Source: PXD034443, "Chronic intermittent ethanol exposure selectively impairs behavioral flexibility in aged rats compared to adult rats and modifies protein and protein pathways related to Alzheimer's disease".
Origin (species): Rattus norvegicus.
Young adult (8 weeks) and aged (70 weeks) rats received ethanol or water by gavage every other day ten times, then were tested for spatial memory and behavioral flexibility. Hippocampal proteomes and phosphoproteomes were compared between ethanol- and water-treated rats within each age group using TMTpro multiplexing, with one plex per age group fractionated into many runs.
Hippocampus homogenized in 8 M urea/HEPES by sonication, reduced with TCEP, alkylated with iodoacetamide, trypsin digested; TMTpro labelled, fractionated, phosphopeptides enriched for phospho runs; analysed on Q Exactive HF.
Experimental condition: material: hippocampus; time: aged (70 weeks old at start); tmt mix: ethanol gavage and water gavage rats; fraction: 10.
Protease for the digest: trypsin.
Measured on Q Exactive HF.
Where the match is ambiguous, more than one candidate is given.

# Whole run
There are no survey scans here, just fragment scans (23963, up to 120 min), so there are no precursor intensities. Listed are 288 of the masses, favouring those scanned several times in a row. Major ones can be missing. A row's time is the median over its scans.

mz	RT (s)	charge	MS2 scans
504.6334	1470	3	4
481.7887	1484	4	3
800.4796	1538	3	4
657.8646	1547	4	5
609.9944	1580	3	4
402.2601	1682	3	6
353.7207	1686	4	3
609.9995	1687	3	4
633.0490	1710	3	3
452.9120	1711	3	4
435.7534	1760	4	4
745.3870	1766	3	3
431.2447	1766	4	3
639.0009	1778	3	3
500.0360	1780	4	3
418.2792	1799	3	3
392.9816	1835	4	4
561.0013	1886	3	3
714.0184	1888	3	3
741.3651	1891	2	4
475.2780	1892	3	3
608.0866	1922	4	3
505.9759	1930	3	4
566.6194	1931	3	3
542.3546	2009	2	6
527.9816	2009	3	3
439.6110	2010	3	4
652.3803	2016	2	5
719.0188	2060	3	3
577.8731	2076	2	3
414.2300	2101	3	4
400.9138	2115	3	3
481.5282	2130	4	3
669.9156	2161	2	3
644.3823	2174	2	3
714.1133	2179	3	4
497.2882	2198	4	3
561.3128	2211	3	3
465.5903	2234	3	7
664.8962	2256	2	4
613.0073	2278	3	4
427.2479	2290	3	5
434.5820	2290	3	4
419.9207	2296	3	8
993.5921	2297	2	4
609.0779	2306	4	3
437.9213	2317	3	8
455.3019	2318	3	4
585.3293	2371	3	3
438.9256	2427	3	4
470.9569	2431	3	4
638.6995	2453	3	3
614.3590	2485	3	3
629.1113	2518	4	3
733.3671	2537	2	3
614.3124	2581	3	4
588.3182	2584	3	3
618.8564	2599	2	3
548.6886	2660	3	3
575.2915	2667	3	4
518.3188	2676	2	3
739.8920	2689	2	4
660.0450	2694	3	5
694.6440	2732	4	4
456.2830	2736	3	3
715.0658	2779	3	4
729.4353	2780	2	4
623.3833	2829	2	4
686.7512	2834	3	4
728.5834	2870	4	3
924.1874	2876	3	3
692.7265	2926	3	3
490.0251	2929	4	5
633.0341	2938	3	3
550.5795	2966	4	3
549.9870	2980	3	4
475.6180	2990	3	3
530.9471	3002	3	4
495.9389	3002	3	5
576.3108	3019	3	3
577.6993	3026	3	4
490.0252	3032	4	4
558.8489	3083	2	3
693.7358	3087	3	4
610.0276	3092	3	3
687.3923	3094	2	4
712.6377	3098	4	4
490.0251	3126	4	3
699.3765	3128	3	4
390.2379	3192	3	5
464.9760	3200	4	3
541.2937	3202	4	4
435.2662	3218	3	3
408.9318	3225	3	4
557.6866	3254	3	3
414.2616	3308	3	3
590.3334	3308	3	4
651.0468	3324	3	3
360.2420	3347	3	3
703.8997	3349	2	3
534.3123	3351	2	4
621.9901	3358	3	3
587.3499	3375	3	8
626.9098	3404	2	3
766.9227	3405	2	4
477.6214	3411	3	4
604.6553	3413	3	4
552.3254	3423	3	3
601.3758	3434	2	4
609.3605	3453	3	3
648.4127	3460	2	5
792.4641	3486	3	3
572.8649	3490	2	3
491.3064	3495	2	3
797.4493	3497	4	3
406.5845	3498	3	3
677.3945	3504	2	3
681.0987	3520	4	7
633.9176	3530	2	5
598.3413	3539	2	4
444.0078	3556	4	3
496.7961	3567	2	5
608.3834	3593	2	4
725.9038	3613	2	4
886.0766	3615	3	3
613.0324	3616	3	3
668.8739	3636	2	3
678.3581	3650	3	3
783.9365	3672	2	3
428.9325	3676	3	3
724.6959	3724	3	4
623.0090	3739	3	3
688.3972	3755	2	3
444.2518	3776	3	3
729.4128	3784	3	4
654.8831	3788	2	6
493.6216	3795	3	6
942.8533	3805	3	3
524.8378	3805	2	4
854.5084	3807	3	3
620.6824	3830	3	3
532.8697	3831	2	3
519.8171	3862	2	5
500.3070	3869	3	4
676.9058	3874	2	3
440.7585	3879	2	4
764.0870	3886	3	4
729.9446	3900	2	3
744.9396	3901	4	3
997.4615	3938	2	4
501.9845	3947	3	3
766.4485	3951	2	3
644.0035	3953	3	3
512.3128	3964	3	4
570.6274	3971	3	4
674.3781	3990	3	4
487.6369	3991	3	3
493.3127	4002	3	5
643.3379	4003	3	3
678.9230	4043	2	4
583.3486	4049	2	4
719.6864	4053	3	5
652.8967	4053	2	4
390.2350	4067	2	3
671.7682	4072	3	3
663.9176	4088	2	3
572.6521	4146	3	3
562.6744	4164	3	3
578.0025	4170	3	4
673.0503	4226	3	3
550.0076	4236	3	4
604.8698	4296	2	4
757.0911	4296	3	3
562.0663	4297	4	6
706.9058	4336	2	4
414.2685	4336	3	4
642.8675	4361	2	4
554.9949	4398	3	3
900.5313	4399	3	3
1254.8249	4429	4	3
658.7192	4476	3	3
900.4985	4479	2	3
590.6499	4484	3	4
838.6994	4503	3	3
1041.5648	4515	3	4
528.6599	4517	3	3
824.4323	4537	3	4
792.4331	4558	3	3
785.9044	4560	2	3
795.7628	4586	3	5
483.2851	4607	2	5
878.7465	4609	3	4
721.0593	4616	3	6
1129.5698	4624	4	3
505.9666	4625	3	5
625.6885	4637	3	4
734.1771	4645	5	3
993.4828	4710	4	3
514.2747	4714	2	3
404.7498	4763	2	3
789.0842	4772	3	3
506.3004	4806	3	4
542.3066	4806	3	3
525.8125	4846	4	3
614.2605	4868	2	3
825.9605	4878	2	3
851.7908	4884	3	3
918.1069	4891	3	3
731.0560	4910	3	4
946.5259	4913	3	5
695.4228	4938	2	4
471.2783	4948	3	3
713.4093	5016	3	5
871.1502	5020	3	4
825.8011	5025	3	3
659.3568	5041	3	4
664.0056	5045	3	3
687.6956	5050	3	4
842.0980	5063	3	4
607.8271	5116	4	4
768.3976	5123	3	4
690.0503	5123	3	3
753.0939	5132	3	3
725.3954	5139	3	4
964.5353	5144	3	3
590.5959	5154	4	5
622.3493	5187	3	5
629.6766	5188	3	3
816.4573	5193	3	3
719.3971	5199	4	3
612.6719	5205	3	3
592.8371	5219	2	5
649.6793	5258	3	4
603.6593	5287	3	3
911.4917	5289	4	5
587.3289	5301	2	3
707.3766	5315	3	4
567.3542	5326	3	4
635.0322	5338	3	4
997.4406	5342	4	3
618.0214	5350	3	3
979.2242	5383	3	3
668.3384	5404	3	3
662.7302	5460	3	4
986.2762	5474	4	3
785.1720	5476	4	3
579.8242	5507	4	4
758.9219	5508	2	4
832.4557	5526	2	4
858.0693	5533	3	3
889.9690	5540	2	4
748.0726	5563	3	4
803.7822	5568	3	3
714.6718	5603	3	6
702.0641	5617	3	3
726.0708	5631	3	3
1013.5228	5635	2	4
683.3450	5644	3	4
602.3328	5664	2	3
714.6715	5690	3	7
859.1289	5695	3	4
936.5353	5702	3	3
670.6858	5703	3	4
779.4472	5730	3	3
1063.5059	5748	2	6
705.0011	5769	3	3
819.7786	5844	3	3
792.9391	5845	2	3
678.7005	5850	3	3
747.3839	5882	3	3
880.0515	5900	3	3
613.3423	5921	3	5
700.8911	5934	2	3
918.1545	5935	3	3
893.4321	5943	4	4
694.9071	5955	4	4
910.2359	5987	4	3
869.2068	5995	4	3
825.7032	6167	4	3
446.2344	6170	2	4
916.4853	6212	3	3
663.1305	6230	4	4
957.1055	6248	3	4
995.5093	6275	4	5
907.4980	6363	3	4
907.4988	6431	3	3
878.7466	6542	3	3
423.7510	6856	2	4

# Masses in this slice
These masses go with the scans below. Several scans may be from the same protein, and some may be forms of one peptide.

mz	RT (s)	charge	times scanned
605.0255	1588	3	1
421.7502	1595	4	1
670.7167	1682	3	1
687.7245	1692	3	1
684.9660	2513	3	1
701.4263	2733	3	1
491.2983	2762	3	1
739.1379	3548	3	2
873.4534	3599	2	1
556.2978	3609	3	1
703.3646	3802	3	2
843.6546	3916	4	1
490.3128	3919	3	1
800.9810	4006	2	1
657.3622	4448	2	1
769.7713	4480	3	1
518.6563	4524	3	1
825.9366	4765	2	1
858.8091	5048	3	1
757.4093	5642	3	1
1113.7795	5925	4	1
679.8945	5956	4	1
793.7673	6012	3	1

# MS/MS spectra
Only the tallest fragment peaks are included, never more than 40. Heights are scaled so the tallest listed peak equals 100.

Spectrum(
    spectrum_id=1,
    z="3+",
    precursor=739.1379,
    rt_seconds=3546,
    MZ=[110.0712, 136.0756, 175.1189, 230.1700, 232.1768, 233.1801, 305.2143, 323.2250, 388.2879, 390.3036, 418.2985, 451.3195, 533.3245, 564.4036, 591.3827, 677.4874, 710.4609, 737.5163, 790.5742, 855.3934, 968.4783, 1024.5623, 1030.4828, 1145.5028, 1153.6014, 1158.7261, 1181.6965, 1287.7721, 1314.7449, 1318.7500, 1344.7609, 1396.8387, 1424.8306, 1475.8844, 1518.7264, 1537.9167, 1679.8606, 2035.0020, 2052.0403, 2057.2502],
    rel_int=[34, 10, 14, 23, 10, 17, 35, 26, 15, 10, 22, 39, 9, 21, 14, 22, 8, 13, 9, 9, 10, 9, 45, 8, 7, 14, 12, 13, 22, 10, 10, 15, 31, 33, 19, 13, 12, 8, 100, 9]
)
Ranking:
1. [+304.2071]-K[+304.2071]PIPDEHLILK[+304.2071], probability 99%
Source protein: Protein transport protein Sec31A (Sec31a, Q9Z2Q1)
Identified fragments: 451.3195 = y1 | 305.2143 = cleaved tag | 110.0712 = imm. H | 677.4874 = y3 | 564.4036 = y2 | 737.5163 = b1 | 790.5742 = y4

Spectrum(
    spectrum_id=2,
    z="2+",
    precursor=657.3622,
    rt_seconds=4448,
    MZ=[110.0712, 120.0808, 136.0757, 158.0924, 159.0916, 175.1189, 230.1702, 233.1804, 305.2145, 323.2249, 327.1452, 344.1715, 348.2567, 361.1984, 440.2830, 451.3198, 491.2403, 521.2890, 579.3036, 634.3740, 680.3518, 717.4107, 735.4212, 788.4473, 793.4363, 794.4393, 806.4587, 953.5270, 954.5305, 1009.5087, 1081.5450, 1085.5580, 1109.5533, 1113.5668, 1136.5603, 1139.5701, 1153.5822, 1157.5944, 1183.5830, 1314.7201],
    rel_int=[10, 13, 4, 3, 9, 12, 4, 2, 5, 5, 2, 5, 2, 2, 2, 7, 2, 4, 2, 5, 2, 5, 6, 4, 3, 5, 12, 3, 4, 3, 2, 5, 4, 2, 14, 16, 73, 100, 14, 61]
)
Ranking:
1. [+304.2071]-SELTAFWR, probability 99%
Source protein: Guanine nucleotide exchange factor C9orf72 homolog (C9orf72, Q66HC3)
Identified fragments: 120.0808 = imm. F | 175.1189 = y1 | 806.4587 = b5 | 159.0916 = imm. W | 735.4212 = b4 | 344.1715 = y2-17 | 634.3740 = b3 | 717.4107 = b4-18 | 305.2145 = cleaved tag | 521.2890 = b2 | 788.4473 = b5-18 | 953.5270 = b6 | 793.4363 = y6 | 158.0924 = y1-17 | 361.1984 = y2 | 579.3036 = y4 | 491.2403 = y3-17 | 680.3518 = y5

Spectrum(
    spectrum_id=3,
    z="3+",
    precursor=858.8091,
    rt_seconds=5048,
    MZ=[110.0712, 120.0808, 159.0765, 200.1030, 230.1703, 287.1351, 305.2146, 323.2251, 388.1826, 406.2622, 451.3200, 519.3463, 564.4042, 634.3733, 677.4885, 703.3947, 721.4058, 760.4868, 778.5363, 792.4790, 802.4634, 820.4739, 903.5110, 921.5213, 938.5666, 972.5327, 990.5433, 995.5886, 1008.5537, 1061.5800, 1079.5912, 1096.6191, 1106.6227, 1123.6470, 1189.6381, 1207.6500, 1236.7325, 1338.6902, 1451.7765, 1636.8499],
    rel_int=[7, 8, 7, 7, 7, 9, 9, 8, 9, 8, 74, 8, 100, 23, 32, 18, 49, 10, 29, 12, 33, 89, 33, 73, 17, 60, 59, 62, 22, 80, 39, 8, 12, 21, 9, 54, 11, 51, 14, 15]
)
Ranking:
1. [+304.2071]-TIDSVTSAQMLQGC[+57.0215]TILK[+304.2071], probability 99%
Source protein: Insulin-like growth factor 1 receptor (Igf1r, P24062)
Identified fragments: 564.4042 = y2 | 820.4739 = b5 | 1061.5800 = b8-18 | 451.3200 = y1 | 921.5213 = b6 | 995.5886 = y6 | 990.5433 = b7-18 | 1207.6500 = b9 | 1338.6902 = b10 | 721.4058 = b4 | 1079.5912 = b8 | 903.5110 = b6-18 | 802.4634 = b5-18 | 677.4885 = y3 | 778.5363 = y4 | 634.3733 = b3 | 1008.5537 = b7 | 1123.6470 = y7 | 703.3947 = b4-18 | 938.5666 = y5 | 1636.8499 = b13 | 1451.7765 = b11 | 792.4790 = a5 | 1106.6227 = y7-17 | 1236.7325 = y8 | 287.1351 = int. SAQ | 388.1826 = int. TSAQ | 1189.6381 = b9-18 | 305.2146 = cleaved tag | 406.2622 = b1 | 519.3463 = b2 | 159.0765 = int. SA | 200.1030 = int. AQ

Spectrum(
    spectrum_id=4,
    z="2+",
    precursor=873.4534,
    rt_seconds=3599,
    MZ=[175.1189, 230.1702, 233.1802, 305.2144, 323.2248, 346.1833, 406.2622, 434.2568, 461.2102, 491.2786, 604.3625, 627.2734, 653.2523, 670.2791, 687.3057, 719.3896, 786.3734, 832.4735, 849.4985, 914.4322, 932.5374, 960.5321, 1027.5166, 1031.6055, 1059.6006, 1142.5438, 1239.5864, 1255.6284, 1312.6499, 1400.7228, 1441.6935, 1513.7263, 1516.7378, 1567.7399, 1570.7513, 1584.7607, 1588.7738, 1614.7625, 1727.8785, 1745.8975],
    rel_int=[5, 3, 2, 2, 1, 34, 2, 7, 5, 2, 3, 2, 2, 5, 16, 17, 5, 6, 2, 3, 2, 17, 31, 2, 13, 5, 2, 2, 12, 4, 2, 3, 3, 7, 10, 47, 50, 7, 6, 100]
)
Ranking:
1. [+304.2071]-EGLDLQVPEDGNR, probability 99%
Source protein: Calsyntenin-1 (Clstn1, Q6Q0N0)
Identified fragments: 1745.8975 = precursor | 346.1833 = y3 | 1027.5166 = y9 | 719.3896 = b4 | 960.5321 = b6 | 687.3057 = y6 | 1059.6006 = b7 | 1312.6499 = y12 | 434.2568 = b1 | 832.4735 = b5 | 175.1189 = y1 | 670.2791 = y6-17 | 461.2102 = y4 | 1142.5438 = y10 | 786.3734 = y7 | 1400.7228 = b10 | 604.3625 = b3 | 914.4322 = y8 | 491.2786 = b2 | 932.5374 = a6 | 305.2144 = cleaved tag | 406.2622 = a1 | 1031.6055 = a7 | 1255.6284 = y11

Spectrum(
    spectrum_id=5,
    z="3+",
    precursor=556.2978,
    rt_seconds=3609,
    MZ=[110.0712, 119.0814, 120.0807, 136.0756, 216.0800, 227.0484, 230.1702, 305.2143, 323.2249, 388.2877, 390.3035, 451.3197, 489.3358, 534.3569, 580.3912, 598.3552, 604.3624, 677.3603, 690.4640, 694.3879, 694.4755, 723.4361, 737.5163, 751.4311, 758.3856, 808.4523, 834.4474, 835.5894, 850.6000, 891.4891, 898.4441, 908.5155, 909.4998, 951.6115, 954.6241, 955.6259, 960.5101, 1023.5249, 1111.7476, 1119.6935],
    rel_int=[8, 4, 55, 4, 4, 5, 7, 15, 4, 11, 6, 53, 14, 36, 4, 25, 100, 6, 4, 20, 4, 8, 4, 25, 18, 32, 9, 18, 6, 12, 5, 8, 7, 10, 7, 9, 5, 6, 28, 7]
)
Ranking:
1. [+304.2071]-LADFGTC[+57.0215]M[+15.9949]K[+304.2071], probability 99%
Source protein: Rho-associated protein kinase 2 (Rock2, Q62868) (or a close relative)
Identified fragments: 604.3624 = b3 | 120.0807 = imm. F | 451.3197 = y1 | 534.3569 = y2-64 | 808.4523 = b5 | 751.4311 = b4 | 598.3552 = y2 | 694.3879 = y3-64 | 758.3856 = y3 | 305.2143 = cleaved tag | 489.3358 = b2 | 891.4891 = b6-18 | 723.4361 = a4 | 909.4998 = b6 | 390.3035 = a1 | 898.4441 = y5-18

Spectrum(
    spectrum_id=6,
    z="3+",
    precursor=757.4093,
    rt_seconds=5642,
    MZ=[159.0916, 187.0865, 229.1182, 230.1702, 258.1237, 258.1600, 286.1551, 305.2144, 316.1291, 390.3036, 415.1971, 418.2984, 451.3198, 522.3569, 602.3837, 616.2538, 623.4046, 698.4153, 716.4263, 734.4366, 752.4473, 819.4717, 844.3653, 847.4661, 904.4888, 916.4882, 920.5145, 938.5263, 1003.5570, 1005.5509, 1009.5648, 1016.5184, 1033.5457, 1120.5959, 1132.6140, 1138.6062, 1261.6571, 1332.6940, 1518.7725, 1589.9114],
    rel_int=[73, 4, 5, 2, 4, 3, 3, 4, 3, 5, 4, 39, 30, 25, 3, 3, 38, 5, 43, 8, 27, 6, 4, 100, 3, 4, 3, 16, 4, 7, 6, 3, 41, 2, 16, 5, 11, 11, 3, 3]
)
Ranking:
1. [+304.2071]-IPSNMWVEAWETAK[+304.2071], probability 99%
Source protein: Rab3 GTPase-activating protein catalytic subunit (Fragments) (Rab3gap1, P69735)
Identified fragments: 847.4661 = b5 | 159.0916 = imm. W | 716.4263 = b4 | 1033.5457 = b6 | 418.2984 = b1 | 623.4046 = y3 | 451.3198 = y1 | 752.4473 = y4 | 522.3569 = y2 | 1132.6140 = b7 | 938.5263 = y5 | 1261.6571 = b8 | 1332.6940 = b9 | 734.4366 = y4-18 | 1005.5509 = a6 | 1009.5648 = y6 | 819.4717 = a5 | 1138.6062 = y7 | 229.1182 = int. VE | 698.4153 = b4-18 | 390.3036 = a1 | 305.2144 = cleaved tag | 258.1237 = int. AW | 415.1971 = int. WVE | 316.1291 = int. WE | 1518.7725 = b10 | 258.1600 = int. WV-28 | 616.2538 = int. PSNMW | 920.5145 = y5-18 | 1016.5184 = b6-17 | 602.3837 = b3 | 286.1551 = int. WV | 1120.5959 = y7-18

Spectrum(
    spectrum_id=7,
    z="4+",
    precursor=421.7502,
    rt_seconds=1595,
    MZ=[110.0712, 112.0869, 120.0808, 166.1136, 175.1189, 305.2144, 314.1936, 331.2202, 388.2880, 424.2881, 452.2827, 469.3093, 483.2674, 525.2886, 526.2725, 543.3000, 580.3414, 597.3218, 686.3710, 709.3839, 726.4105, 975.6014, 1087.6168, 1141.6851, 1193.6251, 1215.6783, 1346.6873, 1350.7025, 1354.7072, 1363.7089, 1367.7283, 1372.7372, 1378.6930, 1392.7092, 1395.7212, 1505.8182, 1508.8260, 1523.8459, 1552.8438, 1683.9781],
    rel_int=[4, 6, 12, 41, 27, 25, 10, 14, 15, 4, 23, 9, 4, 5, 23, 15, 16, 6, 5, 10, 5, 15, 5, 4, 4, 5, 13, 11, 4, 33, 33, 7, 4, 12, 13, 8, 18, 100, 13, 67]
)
Ranking:
1. [+304.2071]-FQEK[+304.2071]PDRR, probability 99%
Source protein: Secernin-1 (Scrn1, Q6AY84)
Identified fragments: 1683.9781 = precursor | 166.1136 = y2(2+) | 175.1189 = y1 | 305.2144 = cleaved tag | 526.2725 = y4-17 | 452.2827 = b1 | 580.3414 = b2 | 975.6014 = y5 | 543.3000 = y4 | 331.2202 = y2 | 120.0808 = imm. F | 709.3839 = b3 | 314.1936 = y2-17 | 112.0869 = imm. R-17 | 525.2886 = y4-18 | 1215.6783 = y7-17 | 1087.6168 = y6-17 | 424.2881 = a1 | 1141.6851 = b4

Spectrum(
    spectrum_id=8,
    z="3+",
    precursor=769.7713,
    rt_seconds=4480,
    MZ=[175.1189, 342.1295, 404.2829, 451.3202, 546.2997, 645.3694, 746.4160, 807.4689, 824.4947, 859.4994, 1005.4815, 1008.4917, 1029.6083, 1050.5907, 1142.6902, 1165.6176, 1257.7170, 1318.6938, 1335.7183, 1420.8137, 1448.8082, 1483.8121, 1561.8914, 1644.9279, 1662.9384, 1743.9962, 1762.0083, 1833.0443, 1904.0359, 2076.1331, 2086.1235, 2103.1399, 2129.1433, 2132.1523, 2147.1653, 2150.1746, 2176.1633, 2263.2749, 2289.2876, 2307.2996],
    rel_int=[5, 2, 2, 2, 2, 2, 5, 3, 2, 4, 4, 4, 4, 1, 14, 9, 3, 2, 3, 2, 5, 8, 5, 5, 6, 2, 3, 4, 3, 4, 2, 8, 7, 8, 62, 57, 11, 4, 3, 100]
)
Ranking:
1. [+304.2071]-VYTRPEDLGLLTVAATQR, probability 99%
Source protein: Isoform L of Band 4.1-like protein 1 (Epb41l1, Q9WTP0-2) (or a close relative)
Identified fragments: 2307.2996 = precursor | 1142.6902 = y11 | 1165.6176 = b7 | 1483.8121 = y14 | 1662.9384 = b12 | 1448.8082 = b10 | 175.1189 = y1 | 1644.9279 = b12-18 | 746.4160 = y7 | 1561.8914 = b11 | 1029.6083 = y10 | 1833.0443 = b14 | 859.4994 = y8 | 1904.0359 = y17 | 807.4689 = b4-17 | 1257.7170 = y12 | 1762.0083 = b13 | 1335.7183 = b9 | 824.4947 = b4 | 546.2997 = y5 | 1318.6938 = b9-17 | 404.2829 = b1 | 1743.9962 = b13-18 | 645.3694 = y6 | 342.1295 = int. PED | 1420.8137 = a10 | 1050.5907 = b6

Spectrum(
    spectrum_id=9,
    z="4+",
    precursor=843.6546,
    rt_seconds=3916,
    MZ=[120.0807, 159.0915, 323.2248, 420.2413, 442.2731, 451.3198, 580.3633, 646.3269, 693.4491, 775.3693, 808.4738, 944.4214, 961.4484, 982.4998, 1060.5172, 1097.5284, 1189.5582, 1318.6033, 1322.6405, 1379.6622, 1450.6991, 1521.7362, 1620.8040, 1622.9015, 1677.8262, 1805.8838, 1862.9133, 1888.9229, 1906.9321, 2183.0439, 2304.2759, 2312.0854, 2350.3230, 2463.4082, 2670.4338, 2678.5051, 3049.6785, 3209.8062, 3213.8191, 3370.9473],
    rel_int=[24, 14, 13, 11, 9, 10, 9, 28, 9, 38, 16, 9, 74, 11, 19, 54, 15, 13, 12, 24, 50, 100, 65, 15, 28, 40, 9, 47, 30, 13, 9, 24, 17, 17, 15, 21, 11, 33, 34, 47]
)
Ranking:
1. [+304.2071]-DHGRPDDPQGAAVGQTFEEVWENTQQR, probability 99%
Source protein: Isoform L of Band 4.1-like protein 1 (Epb41l1, Q9WTP0-2) (or a close relative)
Identified fragments: 1521.7362 = b12 | 961.4484 = y7 | 1620.8040 = b13 | 1097.5284 = b7 | 1450.6991 = b11 | 1888.9229 = b16-18 | 1805.8838 = b15 | 775.3693 = y6 | 1906.9321 = b16 | 646.3269 = y5 | 1677.8262 = b14 | 1379.6622 = b10 | 120.0807 = imm. F | 2312.0854 = b19 | 1060.5172 = y8 | 1189.5582 = y9 | 159.0915 = imm. W | 1318.6033 = y10 | 2183.0439 = b18 | 1322.6405 = b9 | 420.2413 = b1 | 982.4998 = b6 | 944.4214 = y7-17

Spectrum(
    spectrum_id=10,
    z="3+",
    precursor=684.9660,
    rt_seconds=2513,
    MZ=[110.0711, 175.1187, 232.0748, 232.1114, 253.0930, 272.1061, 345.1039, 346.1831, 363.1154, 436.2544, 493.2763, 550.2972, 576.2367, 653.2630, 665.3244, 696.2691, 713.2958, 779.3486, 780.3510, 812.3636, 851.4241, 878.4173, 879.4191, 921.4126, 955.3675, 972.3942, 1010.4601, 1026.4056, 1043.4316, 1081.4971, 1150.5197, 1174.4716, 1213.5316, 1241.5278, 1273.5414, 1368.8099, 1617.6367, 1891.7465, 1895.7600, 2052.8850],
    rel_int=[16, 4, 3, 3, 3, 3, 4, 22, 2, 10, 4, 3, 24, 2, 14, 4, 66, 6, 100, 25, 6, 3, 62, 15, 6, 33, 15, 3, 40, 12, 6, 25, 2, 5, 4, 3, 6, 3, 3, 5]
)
Ranking:
1. [+304.2071]-MGGDDVMAC[+57.0215]VHDDNGR, probability 99%
Source protein: DOMON domain-containing protein FRRS1L (Frrs1l, D3ZE85)
Identified fragments: 780.3510 = b5 | 713.2958 = y6 | 879.4191 = b6 | 1043.4316 = y9 | 972.3942 = y8 | 812.3636 = y7 | 1174.4716 = y10 | 576.2367 = y5 | 346.1831 = y3 | 110.0711 = imm. H | 1010.4601 = b7 | 665.3244 = b4 | 1081.4971 = b8 | 436.2544 = b1 | 1617.6367 = y15 | 851.4241 = a6 | 955.3675 = y8-17 | 2052.8850 = precursor | 1241.5278 = b9 | 1273.5414 = y11 | 175.1187 = y1 | 696.2691 = y6-17 | 345.1039 = int. DDN | 493.2763 = b2 | 550.2972 = b3 | 253.0930 = int. HD | 232.0748 = int. AC[+57.0215] | 1026.4056 = y9-17 | 1213.5316 = a9 | 363.1154 = int. MAC[+57.0215]

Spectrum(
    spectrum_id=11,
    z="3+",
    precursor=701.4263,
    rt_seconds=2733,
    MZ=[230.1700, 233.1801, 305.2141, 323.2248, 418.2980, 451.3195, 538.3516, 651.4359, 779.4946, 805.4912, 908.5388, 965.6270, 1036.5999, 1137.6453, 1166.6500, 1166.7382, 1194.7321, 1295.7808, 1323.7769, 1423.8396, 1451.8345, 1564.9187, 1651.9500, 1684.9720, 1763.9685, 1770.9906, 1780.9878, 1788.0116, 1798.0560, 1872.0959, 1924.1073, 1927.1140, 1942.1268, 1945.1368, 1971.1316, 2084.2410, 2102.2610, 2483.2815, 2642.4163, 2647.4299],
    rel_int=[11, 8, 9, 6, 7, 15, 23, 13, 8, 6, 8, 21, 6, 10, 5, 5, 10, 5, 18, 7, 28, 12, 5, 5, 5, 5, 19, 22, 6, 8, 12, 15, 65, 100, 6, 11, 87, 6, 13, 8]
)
Ranking:
1. [+304.2071]-LK[+304.2071]DTQEQLSK[+304.2071], probability 99%
Source protein: Rho-associated protein kinase 2 (Rock2, Q62868)
Identified fragments: 2102.2610 = precursor | 1451.8345 = b7 | 538.3516 = y2 | 965.6270 = b3 | 1323.7769 = b6 | 451.3195 = y1 | 651.4359 = y3 | 1564.9187 = b8 | 1194.7321 = b5 | 1137.6453 = y7 | 305.2141 = cleaved tag | 779.4946 = y4 | 908.5388 = y5 | 1423.8396 = a7 | 418.2980 = b1 | 1036.5999 = y6 | 1684.9720 = y9 | 1651.9500 = b9 | 1166.7382 = a5 | 1295.7808 = a6

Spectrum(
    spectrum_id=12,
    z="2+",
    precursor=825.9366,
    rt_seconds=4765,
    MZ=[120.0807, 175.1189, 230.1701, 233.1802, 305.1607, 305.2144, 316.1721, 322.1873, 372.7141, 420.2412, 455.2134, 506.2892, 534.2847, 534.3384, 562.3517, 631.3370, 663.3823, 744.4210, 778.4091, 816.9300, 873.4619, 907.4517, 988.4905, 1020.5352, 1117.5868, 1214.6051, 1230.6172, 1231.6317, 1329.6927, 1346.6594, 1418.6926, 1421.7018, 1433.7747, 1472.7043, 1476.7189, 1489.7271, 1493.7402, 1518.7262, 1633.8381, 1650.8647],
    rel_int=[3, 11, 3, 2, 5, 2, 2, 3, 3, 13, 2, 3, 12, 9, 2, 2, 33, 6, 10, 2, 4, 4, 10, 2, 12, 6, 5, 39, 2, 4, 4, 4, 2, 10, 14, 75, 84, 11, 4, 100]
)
Ranking:
1. [+304.2071]-DNPIEDELVFR, probability 99%
Source protein: RING-type E3 ubiquitin transferase (Trim3, G3V8D6)
Identified fragments: 1650.8647 = precursor | 1231.6317 = y10 | 663.3823 = y5 | 420.2412 = b1 | 1117.5868 = y9 | 534.2847 = b2 | 175.1189 = y1 | 778.4091 = y6 | 988.4905 = b6 | 534.3384 = y4 | 744.4210 = b4 | 1214.6051 = y10-17 | 1230.6172 = b8 | 305.1607 = y2-17 | 873.4619 = b5 | 907.4517 = y7 | 120.0807 = imm. F | 322.1873 = y2 | 506.2892 = a2 | 1329.6927 = b9 | 816.9300 = precursor-18(2+) | 1020.5352 = y8 | 631.3370 = b3 | 455.2134 = int. PIED | 305.2144 = cleaved tag

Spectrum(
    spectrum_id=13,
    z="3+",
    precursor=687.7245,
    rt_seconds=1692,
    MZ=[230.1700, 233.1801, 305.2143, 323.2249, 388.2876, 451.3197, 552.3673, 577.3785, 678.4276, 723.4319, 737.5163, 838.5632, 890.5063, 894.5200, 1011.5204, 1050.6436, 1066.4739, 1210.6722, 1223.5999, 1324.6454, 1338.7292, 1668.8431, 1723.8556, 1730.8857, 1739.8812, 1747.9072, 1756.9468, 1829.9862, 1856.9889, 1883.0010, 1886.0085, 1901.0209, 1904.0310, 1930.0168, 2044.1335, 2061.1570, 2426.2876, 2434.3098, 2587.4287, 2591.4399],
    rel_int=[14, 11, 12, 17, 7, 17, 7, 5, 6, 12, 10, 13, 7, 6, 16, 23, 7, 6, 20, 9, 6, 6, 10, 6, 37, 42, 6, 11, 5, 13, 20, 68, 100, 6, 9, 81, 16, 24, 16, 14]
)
Ranking:
1. [+304.2071]-K[+304.2071]TPDC[+57.0215]QGNTK[+304.2071], probability 99%
Source protein: Transcriptional repressor GATA binding 1 (Trps1, A0ABK0M5P6)
Identified fragments: 2061.1570 = precursor | 1050.6436 = b4 | 1223.5999 = y8 | 451.3197 = y1 | 1011.5204 = y6 | 838.5632 = b2 | 723.4319 = y4 | 305.2143 = cleaved tag | 737.5163 = b1 | 1324.6454 = y9 | 552.3673 = y2 | 1338.7292 = b6 | 1210.6722 = b5

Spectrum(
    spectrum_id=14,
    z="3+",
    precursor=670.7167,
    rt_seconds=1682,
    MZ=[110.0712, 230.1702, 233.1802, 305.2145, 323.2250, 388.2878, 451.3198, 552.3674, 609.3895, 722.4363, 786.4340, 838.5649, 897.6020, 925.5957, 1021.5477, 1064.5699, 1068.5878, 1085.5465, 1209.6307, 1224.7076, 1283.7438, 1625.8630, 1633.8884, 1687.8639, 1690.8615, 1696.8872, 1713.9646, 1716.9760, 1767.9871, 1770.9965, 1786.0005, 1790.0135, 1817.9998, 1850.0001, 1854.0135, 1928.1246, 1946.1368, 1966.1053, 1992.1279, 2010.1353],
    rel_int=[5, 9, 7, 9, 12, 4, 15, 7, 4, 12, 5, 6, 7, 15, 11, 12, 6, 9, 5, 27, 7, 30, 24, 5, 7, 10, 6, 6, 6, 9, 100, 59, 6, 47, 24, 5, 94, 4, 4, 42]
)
Ranking:
1. [+304.2071]-K[+304.2071]TSPSDSM[+15.9949]TK[+304.2071], probability 90%
Source protein: Rab3 GTPase-activating protein catalytic subunit (Fragments) (Rab3gap1, P69735)
Identified fragments: 2010.1353 = precursor | 1224.7076 = b6 | 925.5957 = b3 | 451.3198 = y1 | 722.4363 = y4-64 | 1021.5477 = y7-64 | 305.2145 = cleaved tag | 1085.5465 = y7 | 897.6020 = a3 | 552.3674 = y2 | 838.5649 = b2 | 786.4340 = y4 | 1209.6307 = y9-64

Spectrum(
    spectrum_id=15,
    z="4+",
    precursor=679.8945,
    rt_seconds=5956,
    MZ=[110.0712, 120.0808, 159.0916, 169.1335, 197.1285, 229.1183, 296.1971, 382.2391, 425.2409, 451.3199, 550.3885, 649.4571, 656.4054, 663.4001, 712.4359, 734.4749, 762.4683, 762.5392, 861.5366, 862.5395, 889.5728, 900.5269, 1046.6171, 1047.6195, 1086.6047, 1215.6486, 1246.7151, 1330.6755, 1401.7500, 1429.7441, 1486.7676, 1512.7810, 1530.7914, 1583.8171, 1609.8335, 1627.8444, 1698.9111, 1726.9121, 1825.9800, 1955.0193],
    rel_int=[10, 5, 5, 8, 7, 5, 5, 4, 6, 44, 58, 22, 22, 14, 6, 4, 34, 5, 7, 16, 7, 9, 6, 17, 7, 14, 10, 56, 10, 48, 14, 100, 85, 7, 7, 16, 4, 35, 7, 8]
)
Ranking:
1. [+304.2071]-TLHPFWEDVTPVVELVVK[+304.2071], probability 99%
Source protein: Protocadherin 17 (Predicted) (Pcdh17, A6HU20)
Identified fragments: 1512.7810 = b10-18 | 1530.7914 = b10 | 550.3885 = y2 | 1330.6755 = b8 | 1429.7441 = b9 | 451.3199 = y1 | 1726.9121 = b12 | 656.4054 = b3 | 649.4571 = y3 | 1627.8444 = b11 | 1215.6486 = b7 | 110.0712 = imm. H | 1401.7500 = a9 | 900.5269 = b5 | 169.1335 = int. PV-28 | 1955.0193 = b14 | 197.1285 = int. PV | 1609.8335 = b11-18 | 1086.6047 = b6 | 1825.9800 = b13 | 425.2409 = int. PVVE | 229.1183 = int. VE | 120.0808 = imm. F | 296.1971 = int. PVV | 762.5392 = y4 | 159.0916 = imm. W | 1698.9111 = a12

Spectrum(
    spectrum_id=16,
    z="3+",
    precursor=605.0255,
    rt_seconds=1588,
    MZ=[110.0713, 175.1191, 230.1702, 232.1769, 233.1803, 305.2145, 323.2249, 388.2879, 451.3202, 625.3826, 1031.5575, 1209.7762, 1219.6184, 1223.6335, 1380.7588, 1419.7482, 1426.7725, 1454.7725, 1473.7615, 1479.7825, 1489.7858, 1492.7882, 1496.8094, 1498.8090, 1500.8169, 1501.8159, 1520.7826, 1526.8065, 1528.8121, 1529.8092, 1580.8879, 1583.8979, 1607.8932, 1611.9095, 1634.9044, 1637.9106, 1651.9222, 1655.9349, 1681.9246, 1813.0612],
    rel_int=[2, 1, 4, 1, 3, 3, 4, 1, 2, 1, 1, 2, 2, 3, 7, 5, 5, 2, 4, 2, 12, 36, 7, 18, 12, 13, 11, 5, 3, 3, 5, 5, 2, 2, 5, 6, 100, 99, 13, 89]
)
Ranking: unknown

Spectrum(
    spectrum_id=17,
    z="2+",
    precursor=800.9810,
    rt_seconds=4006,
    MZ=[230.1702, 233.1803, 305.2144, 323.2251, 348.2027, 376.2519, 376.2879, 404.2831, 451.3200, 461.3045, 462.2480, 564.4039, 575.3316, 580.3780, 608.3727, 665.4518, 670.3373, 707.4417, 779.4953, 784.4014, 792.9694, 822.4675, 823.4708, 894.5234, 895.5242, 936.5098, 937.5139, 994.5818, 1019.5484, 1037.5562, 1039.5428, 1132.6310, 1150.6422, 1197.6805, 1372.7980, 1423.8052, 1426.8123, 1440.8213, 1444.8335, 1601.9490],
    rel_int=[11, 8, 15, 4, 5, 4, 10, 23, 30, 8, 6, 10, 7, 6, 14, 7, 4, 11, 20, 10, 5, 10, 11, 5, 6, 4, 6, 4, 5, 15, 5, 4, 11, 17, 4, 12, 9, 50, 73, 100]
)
Ranking:
1. [+304.2071]-VGFVDNTIK[+304.2071], probability 99%
Source protein: non-specific serine/threonine protein kinase (Wnk2, A0A0G2KAS8)
Identified fragments: 451.3200 = y1 | 404.2831 = b1 | 779.4953 = y4 | 1197.6805 = y8 | 1037.5562 = b7 | 305.2144 = cleaved tag | 608.3727 = b3 | 707.4417 = b4 | 1150.6422 = b8 | 376.2879 = a1 | 822.4675 = b5 | 564.4039 = y2 | 461.3045 = b2 | 665.4518 = y3 | 580.3780 = a3 | 894.5234 = y5 | 1019.5484 = b7-18 | 936.5098 = b6 | 1132.6310 = b8-18

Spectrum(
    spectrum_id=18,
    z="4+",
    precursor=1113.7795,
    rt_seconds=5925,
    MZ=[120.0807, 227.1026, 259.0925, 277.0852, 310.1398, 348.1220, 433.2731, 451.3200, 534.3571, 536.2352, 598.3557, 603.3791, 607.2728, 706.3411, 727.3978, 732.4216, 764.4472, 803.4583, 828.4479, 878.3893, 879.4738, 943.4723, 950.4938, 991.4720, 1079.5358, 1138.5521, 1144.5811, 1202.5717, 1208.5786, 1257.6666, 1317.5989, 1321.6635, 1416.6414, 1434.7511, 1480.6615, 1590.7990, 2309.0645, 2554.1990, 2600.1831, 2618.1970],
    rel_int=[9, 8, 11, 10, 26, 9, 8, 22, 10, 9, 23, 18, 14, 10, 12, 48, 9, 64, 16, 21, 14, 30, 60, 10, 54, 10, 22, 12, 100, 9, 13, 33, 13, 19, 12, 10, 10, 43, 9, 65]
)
Ranking:
1. [+304.2071]-QGLEAM[+15.9949]EEILSSPEPPDPAEVGDLFYDC[+57.0215]VDTEM[+15.9949]K[+304.2071], probability 99%
Source protein: Secernin-1 (Scrn1, Q6AY84)
Identified fragments: 1208.5786 = b8 | 2618.1970 = y20 | 803.4583 = b5 | 950.4938 = b6 | 1079.5358 = b7 | 732.4216 = b4 | 2554.1990 = y20-64 | 1321.6635 = b9 | 943.4723 = y5 | 310.1398 = int. PPD | 598.3557 = y2 | 1144.5811 = b8-64 | 451.3200 = y1 | 1434.7511 = b10 | 603.3791 = b3 | 828.4479 = y4 | 607.2728 = int. PPDPAE | 879.4738 = y5-64 | 1317.5989 = y8 | 1480.6615 = y9 | 1202.5717 = y7 | 727.3978 = y3 | 259.0925 = int. EE | 277.0852 = int. M[+15.9949]E | 534.3571 = y2-64 | 1590.7990 = b12-18 | 2309.0645 = y17 | 1257.6666 = b9-64 | 764.4472 = y4-64 | 536.2352 = int. PEPPD | 2600.1831 = y20-18 | 120.0807 = imm. F | 348.1220 = int. EAM[+15.9949] | 433.2731 = b1 | 227.1026 = int. PE

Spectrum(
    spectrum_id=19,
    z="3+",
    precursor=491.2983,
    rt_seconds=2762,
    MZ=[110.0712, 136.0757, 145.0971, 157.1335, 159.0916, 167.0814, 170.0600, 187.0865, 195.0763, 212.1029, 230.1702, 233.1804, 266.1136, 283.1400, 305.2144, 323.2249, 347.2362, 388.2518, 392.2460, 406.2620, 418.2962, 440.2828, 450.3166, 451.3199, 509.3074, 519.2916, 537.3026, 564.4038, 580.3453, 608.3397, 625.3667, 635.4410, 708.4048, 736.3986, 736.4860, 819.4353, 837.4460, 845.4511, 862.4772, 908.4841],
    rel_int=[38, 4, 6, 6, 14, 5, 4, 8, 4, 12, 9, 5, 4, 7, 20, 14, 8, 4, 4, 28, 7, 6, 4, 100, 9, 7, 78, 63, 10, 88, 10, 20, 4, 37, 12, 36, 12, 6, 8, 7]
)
Ranking:
1. [+304.2071]-TMAQTAIK[+304.2071], probability 99%
Source protein: CUGBP Elav-like family member 1 (Celf1, Q4QQT3)
Identified fragments: 451.3199 = y1 | 608.3397 = b3 | 537.3026 = b2 | 564.4038 = y2 | 736.3986 = b4 | 819.4353 = b5-18 | 406.2620 = b1 | 635.4410 = y3 | 305.2144 = cleaved tag | 736.4860 = y4 | 837.4460 = b5 | 580.3453 = a3 | 509.3074 = a2 | 519.2916 = b2-18 | 908.4841 = b6 | 708.4048 = a4

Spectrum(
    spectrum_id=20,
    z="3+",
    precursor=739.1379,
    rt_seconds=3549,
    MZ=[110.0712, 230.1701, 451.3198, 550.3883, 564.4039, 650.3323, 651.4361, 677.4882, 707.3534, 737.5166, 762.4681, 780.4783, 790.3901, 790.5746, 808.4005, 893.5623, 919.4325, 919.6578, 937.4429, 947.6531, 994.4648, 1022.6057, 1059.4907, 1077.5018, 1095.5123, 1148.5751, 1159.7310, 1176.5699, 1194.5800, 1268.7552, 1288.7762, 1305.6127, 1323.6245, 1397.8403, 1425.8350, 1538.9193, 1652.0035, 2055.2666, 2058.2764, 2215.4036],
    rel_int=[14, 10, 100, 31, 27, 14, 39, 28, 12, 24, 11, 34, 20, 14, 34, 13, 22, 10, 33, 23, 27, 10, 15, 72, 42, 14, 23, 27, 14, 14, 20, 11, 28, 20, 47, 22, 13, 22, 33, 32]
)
The same precursor as scan 1 and at about the same time. The peaks in common include scan 1's b1, y1, y2, y3 and y4.
Ranking:
1. [+304.2071]-K[+304.2071]PIPDEHLILK[+304.2071], probability 99%
Source protein: Protein transport protein Sec31A (Sec31a, Q9Z2Q1)
Identified fragments: 451.3198 = y1 | 1425.8350 = b7 | 2215.4036 = precursor | 677.4882 = y3 | 564.4039 = y2 | 737.5166 = b1 | 947.6531 = b3 | 1159.7310 = b5 | 1538.9193 = b8 | 1397.8403 = a7 | 1288.7762 = b6 | 790.5746 = y4 | 1268.7552 = y8 | 110.0712 = imm. H | 1652.0035 = b9 | 919.6578 = a3
Another precursor seems to contribute: [+304.2071]-ETDGTEGTVEIETVK[+304.2071], charge 3, m/z 739.40; its peaks: 550.3883 = y2 | 650.3323 = b3 | 651.4361 = y3 | 707.3534 = b4 | 780.4783 = y4 | 808.4005 = b5 | 893.5623 = y5 | 937.4429 = b6 | 994.4648 = b7 | 1022.6057 = y6 | 1095.5123 = b8 | 1194.5800 = b9 | 1323.6245 = b10

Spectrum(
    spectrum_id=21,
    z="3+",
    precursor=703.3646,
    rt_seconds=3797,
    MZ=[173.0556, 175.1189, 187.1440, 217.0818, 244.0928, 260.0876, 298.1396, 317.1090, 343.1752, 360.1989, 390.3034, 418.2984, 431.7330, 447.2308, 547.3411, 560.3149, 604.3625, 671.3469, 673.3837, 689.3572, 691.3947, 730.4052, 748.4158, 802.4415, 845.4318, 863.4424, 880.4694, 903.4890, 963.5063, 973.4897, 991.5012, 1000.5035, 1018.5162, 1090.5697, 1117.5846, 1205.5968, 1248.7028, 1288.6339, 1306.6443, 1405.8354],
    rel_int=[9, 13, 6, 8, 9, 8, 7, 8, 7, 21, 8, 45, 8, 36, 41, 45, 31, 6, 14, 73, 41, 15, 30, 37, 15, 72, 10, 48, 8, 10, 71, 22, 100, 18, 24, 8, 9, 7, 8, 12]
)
Ranking:
1. [+304.2071]-IEGSGDQVDTLELSGGAR, probability 99%
Source protein: Dynamin-2 (Dnm2, P39052)
Identified fragments: 1018.5162 = y10 | 689.3572 = y7 | 863.4424 = b6 | 991.5012 = b7 | 903.4890 = y9 | 560.3149 = y6 | 418.2984 = b1 | 691.3947 = b4 | 547.3411 = b2 | 802.4415 = y8 | 447.2308 = y5 | 604.3625 = b3 | 748.4158 = b5 | 1117.5846 = y11 | 1000.5035 = y10-18 | 360.1989 = y4 | 1090.5697 = b8 | 730.4052 = b5-18 | 845.4318 = b6-18 | 673.3837 = b4-18 | 175.1189 = y1 | 973.4897 = b7-18 | 244.0928 = int. DQ | 173.0556 = int. GD | 963.5063 = a7 | 390.3034 = a1 | 1205.5968 = b9 | 317.1090 = int. GSGD | 217.0818 = int. DT | 260.0876 = int. SGD | 1306.6443 = b10 | 1288.6339 = b10-18 | 343.1752 = y4-17 | 671.3469 = y7-18

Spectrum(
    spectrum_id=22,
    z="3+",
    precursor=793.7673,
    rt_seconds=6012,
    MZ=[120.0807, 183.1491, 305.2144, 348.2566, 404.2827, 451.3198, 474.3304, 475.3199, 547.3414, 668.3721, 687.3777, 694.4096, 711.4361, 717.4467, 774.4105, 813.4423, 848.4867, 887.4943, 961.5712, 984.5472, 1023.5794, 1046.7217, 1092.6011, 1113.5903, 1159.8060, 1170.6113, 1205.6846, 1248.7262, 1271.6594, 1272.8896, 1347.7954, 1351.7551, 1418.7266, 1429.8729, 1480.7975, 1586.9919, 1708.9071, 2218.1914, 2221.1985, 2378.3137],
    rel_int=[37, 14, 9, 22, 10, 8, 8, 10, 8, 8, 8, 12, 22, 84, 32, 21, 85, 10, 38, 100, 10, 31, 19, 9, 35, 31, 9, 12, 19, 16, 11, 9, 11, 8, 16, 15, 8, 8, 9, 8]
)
Ranking:
1. [+304.2071]-VALEMLFTGEPISAQEALR, probability 99%
Source protein: Enoyl-CoA hydratase domain-containing protein 3, mitochondrial (Echdc3, Q3MIE0)
Identified fragments: 984.5472 = y9 | 848.4867 = b5 | 717.4467 = b4 | 961.5712 = b6 | 120.0807 = imm. F | 774.4105 = y7 | 1170.6113 = y11 | 1271.6594 = y12 | 1418.7266 = y13 | 475.3199 = b2 | 887.4943 = y8 | 404.2827 = b1 | 1113.5903 = y10 | 305.2144 = cleaved tag | 687.3777 = y6

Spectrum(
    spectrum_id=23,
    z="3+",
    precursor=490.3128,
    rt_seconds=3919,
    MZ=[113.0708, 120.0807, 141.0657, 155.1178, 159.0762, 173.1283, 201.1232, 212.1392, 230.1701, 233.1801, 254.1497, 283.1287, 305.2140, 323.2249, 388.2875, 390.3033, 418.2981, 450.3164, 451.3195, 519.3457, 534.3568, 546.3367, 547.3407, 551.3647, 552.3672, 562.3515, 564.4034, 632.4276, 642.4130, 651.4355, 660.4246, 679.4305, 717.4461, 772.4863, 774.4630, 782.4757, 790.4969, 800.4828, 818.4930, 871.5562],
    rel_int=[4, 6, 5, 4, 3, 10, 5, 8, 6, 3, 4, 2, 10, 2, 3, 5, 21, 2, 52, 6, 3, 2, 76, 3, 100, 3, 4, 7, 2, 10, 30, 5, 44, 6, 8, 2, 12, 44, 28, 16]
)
Ranking:
1. [+304.2071]-LELGTVTK[+304.2071], probability 99%
Source protein: Arpin (Arpin, A0A8I5ZPJ3)
Identified fragments: 552.3672 = y2 | 547.3407 = b2 | 451.3195 = y1 | 800.4828 = b5-18 | 717.4461 = b4 | 660.4246 = b3 | 818.4930 = b5 | 418.2981 = b1 | 790.4969 = a5 | 651.4355 = y3 | 305.2140 = cleaved tag | 173.1283 = int. TV-28 | 632.4276 = a3 | 519.3457 = a2 | 201.1232 = int. TV | 390.3033 = a1 | 141.0657 = int. GT-18 | 159.0762 = int. GT | 534.3568 = y2-18 | 642.4130 = b3-18

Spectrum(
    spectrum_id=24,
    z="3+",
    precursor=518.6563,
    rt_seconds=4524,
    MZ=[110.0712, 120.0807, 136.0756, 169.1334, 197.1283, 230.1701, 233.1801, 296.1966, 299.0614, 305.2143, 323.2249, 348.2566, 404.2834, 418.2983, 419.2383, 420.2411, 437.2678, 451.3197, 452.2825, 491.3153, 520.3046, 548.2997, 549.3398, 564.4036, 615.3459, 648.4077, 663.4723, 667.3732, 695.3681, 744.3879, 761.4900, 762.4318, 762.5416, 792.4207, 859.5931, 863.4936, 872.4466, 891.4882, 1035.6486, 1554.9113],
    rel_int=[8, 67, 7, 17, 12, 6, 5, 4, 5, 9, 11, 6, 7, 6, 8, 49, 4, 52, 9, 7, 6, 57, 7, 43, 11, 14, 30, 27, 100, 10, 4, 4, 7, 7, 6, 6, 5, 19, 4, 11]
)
Ranking:
1. [+304.2071]-DQFPVVLK[+304.2071], probability 99%
Source protein: Isoform L of Band 4.1-like protein 1 (Epb41l1, Q9WTP0-2) (or a close relative)
Identified fragments: 695.3681 = b3 | 120.0807 = imm. F | 548.2997 = b2 | 451.3197 = y1 | 420.2411 = b1 | 564.4036 = y2 | 663.4723 = y3 | 667.3732 = a3 | 891.4882 = b5 | 169.1334 = int. PV-28 | 197.1283 = int. PV | 305.2143 = cleaved tag | 792.4207 = b4 | 762.5416 = y4 | 520.3046 = a2 | 863.4936 = a5 | 859.5931 = y5 | 296.1966 = int. PVV

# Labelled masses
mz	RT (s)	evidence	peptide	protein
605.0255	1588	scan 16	no label	-
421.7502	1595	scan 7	[+304.2071]-FQEK[+304.2071]PDRR	Scrn1
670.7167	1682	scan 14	[+304.2071]-K[+304.2071]TSPSDSM[+15.9949]TK[+304.2071]	Rab3gap1
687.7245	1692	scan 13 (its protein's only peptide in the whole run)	[+304.2071]-K[+304.2071]TPDC[+57.0215]QGNTK[+304.2071]	Trps1 (rests on one peptide)
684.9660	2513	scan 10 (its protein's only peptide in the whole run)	[+304.2071]-MGGDDVMAC[+57.0215]VHDDNGR	Frrs1l (rests on one peptide)
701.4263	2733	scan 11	[+304.2071]-LK[+304.2071]DTQEQLSK[+304.2071]	Rock2
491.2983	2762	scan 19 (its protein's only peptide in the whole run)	[+304.2071]-TMAQTAIK[+304.2071]	Celf1 (rests on one peptide)
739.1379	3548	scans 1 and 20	[+304.2071]-K[+304.2071]PIPDEHLILK[+304.2071]	Sec31a
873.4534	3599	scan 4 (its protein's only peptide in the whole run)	[+304.2071]-EGLDLQVPEDGNR	Clstn1 (rests on one peptide)
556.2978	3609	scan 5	[+304.2071]-LADFGTC[+57.0215]M[+15.9949]K[+304.2071]	Rock2 (or a close relative)
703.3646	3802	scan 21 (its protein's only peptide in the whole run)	[+304.2071]-IEGSGDQVDTLELSGGAR	Dnm2 (rests on one peptide)
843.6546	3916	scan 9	[+304.2071]-DHGRPDDPQGAAVGQTFEEVWENTQQR	Epb41l1 (or a close relative)
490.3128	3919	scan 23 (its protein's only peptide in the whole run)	[+304.2071]-LELGTVTK[+304.2071]	Arpin (rests on one peptide)
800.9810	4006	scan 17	[+304.2071]-VGFVDNTIK[+304.2071]	Wnk2
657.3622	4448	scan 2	[+304.2071]-SELTAFWR	C9orf72
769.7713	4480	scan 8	[+304.2071]-VYTRPEDLGLLTVAATQR	Epb41l1 (or a close relative)
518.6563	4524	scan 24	[+304.2071]-DQFPVVLK[+304.2071]	Epb41l1 (or a close relative)
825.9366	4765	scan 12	[+304.2071]-DNPIEDELVFR	Trim3
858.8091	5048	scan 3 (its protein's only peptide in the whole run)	[+304.2071]-TIDSVTSAQMLQGC[+57.0215]TILK[+304.2071]	Igf1r (rests on one peptide)
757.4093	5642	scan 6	[+304.2071]-IPSNMWVEAWETAK[+304.2071]	Rab3gap1
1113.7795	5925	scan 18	[+304.2071]-QGLEAM[+15.9949]EEILSSPEPPDPAEVGDLFYDC[+57.0215]VDTEM[+15.9949]K[+304.2071]	Scrn1
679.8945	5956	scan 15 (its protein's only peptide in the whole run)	[+304.2071]-TLHPFWEDVTPVVELVVK[+304.2071]	Pcdh17 (rests on one peptide)
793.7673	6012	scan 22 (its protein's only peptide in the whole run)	[+304.2071]-VALEMLFTGEPISAQEALR	Echdc3 (rests on one peptide)

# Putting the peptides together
- Scans 5 and 11: 2 peptides of Rho-associated protein kinase 2 (Rock2, Q62868). These scans cover residues 230-238 and 996-1005 of its 1388 residues. 1 of the peptides could also come from a close relative.
- Scans 6 and 14: 2 peptides of Rab3 GTPase-activating protein catalytic subunit (Fragments) (Rab3gap1, P69735). These scans cover residues 328-337 and 525-538 of its 775 residues.
- Scans 7 and 18: 2 peptides of Secernin-1 (Scrn1, Q6AY84). These scans cover residues 337-344 and 378-411 of its 414 residues.
- Scans 8, 9 and 24: 3 peptides of Isoform L of Band 4.1-like protein 1 (Epb41l1, Q9WTP0-2). These scans cover residues 600-617, 859-885 and 1022-1029 of its 1551 residues. Each could also come from a close relative.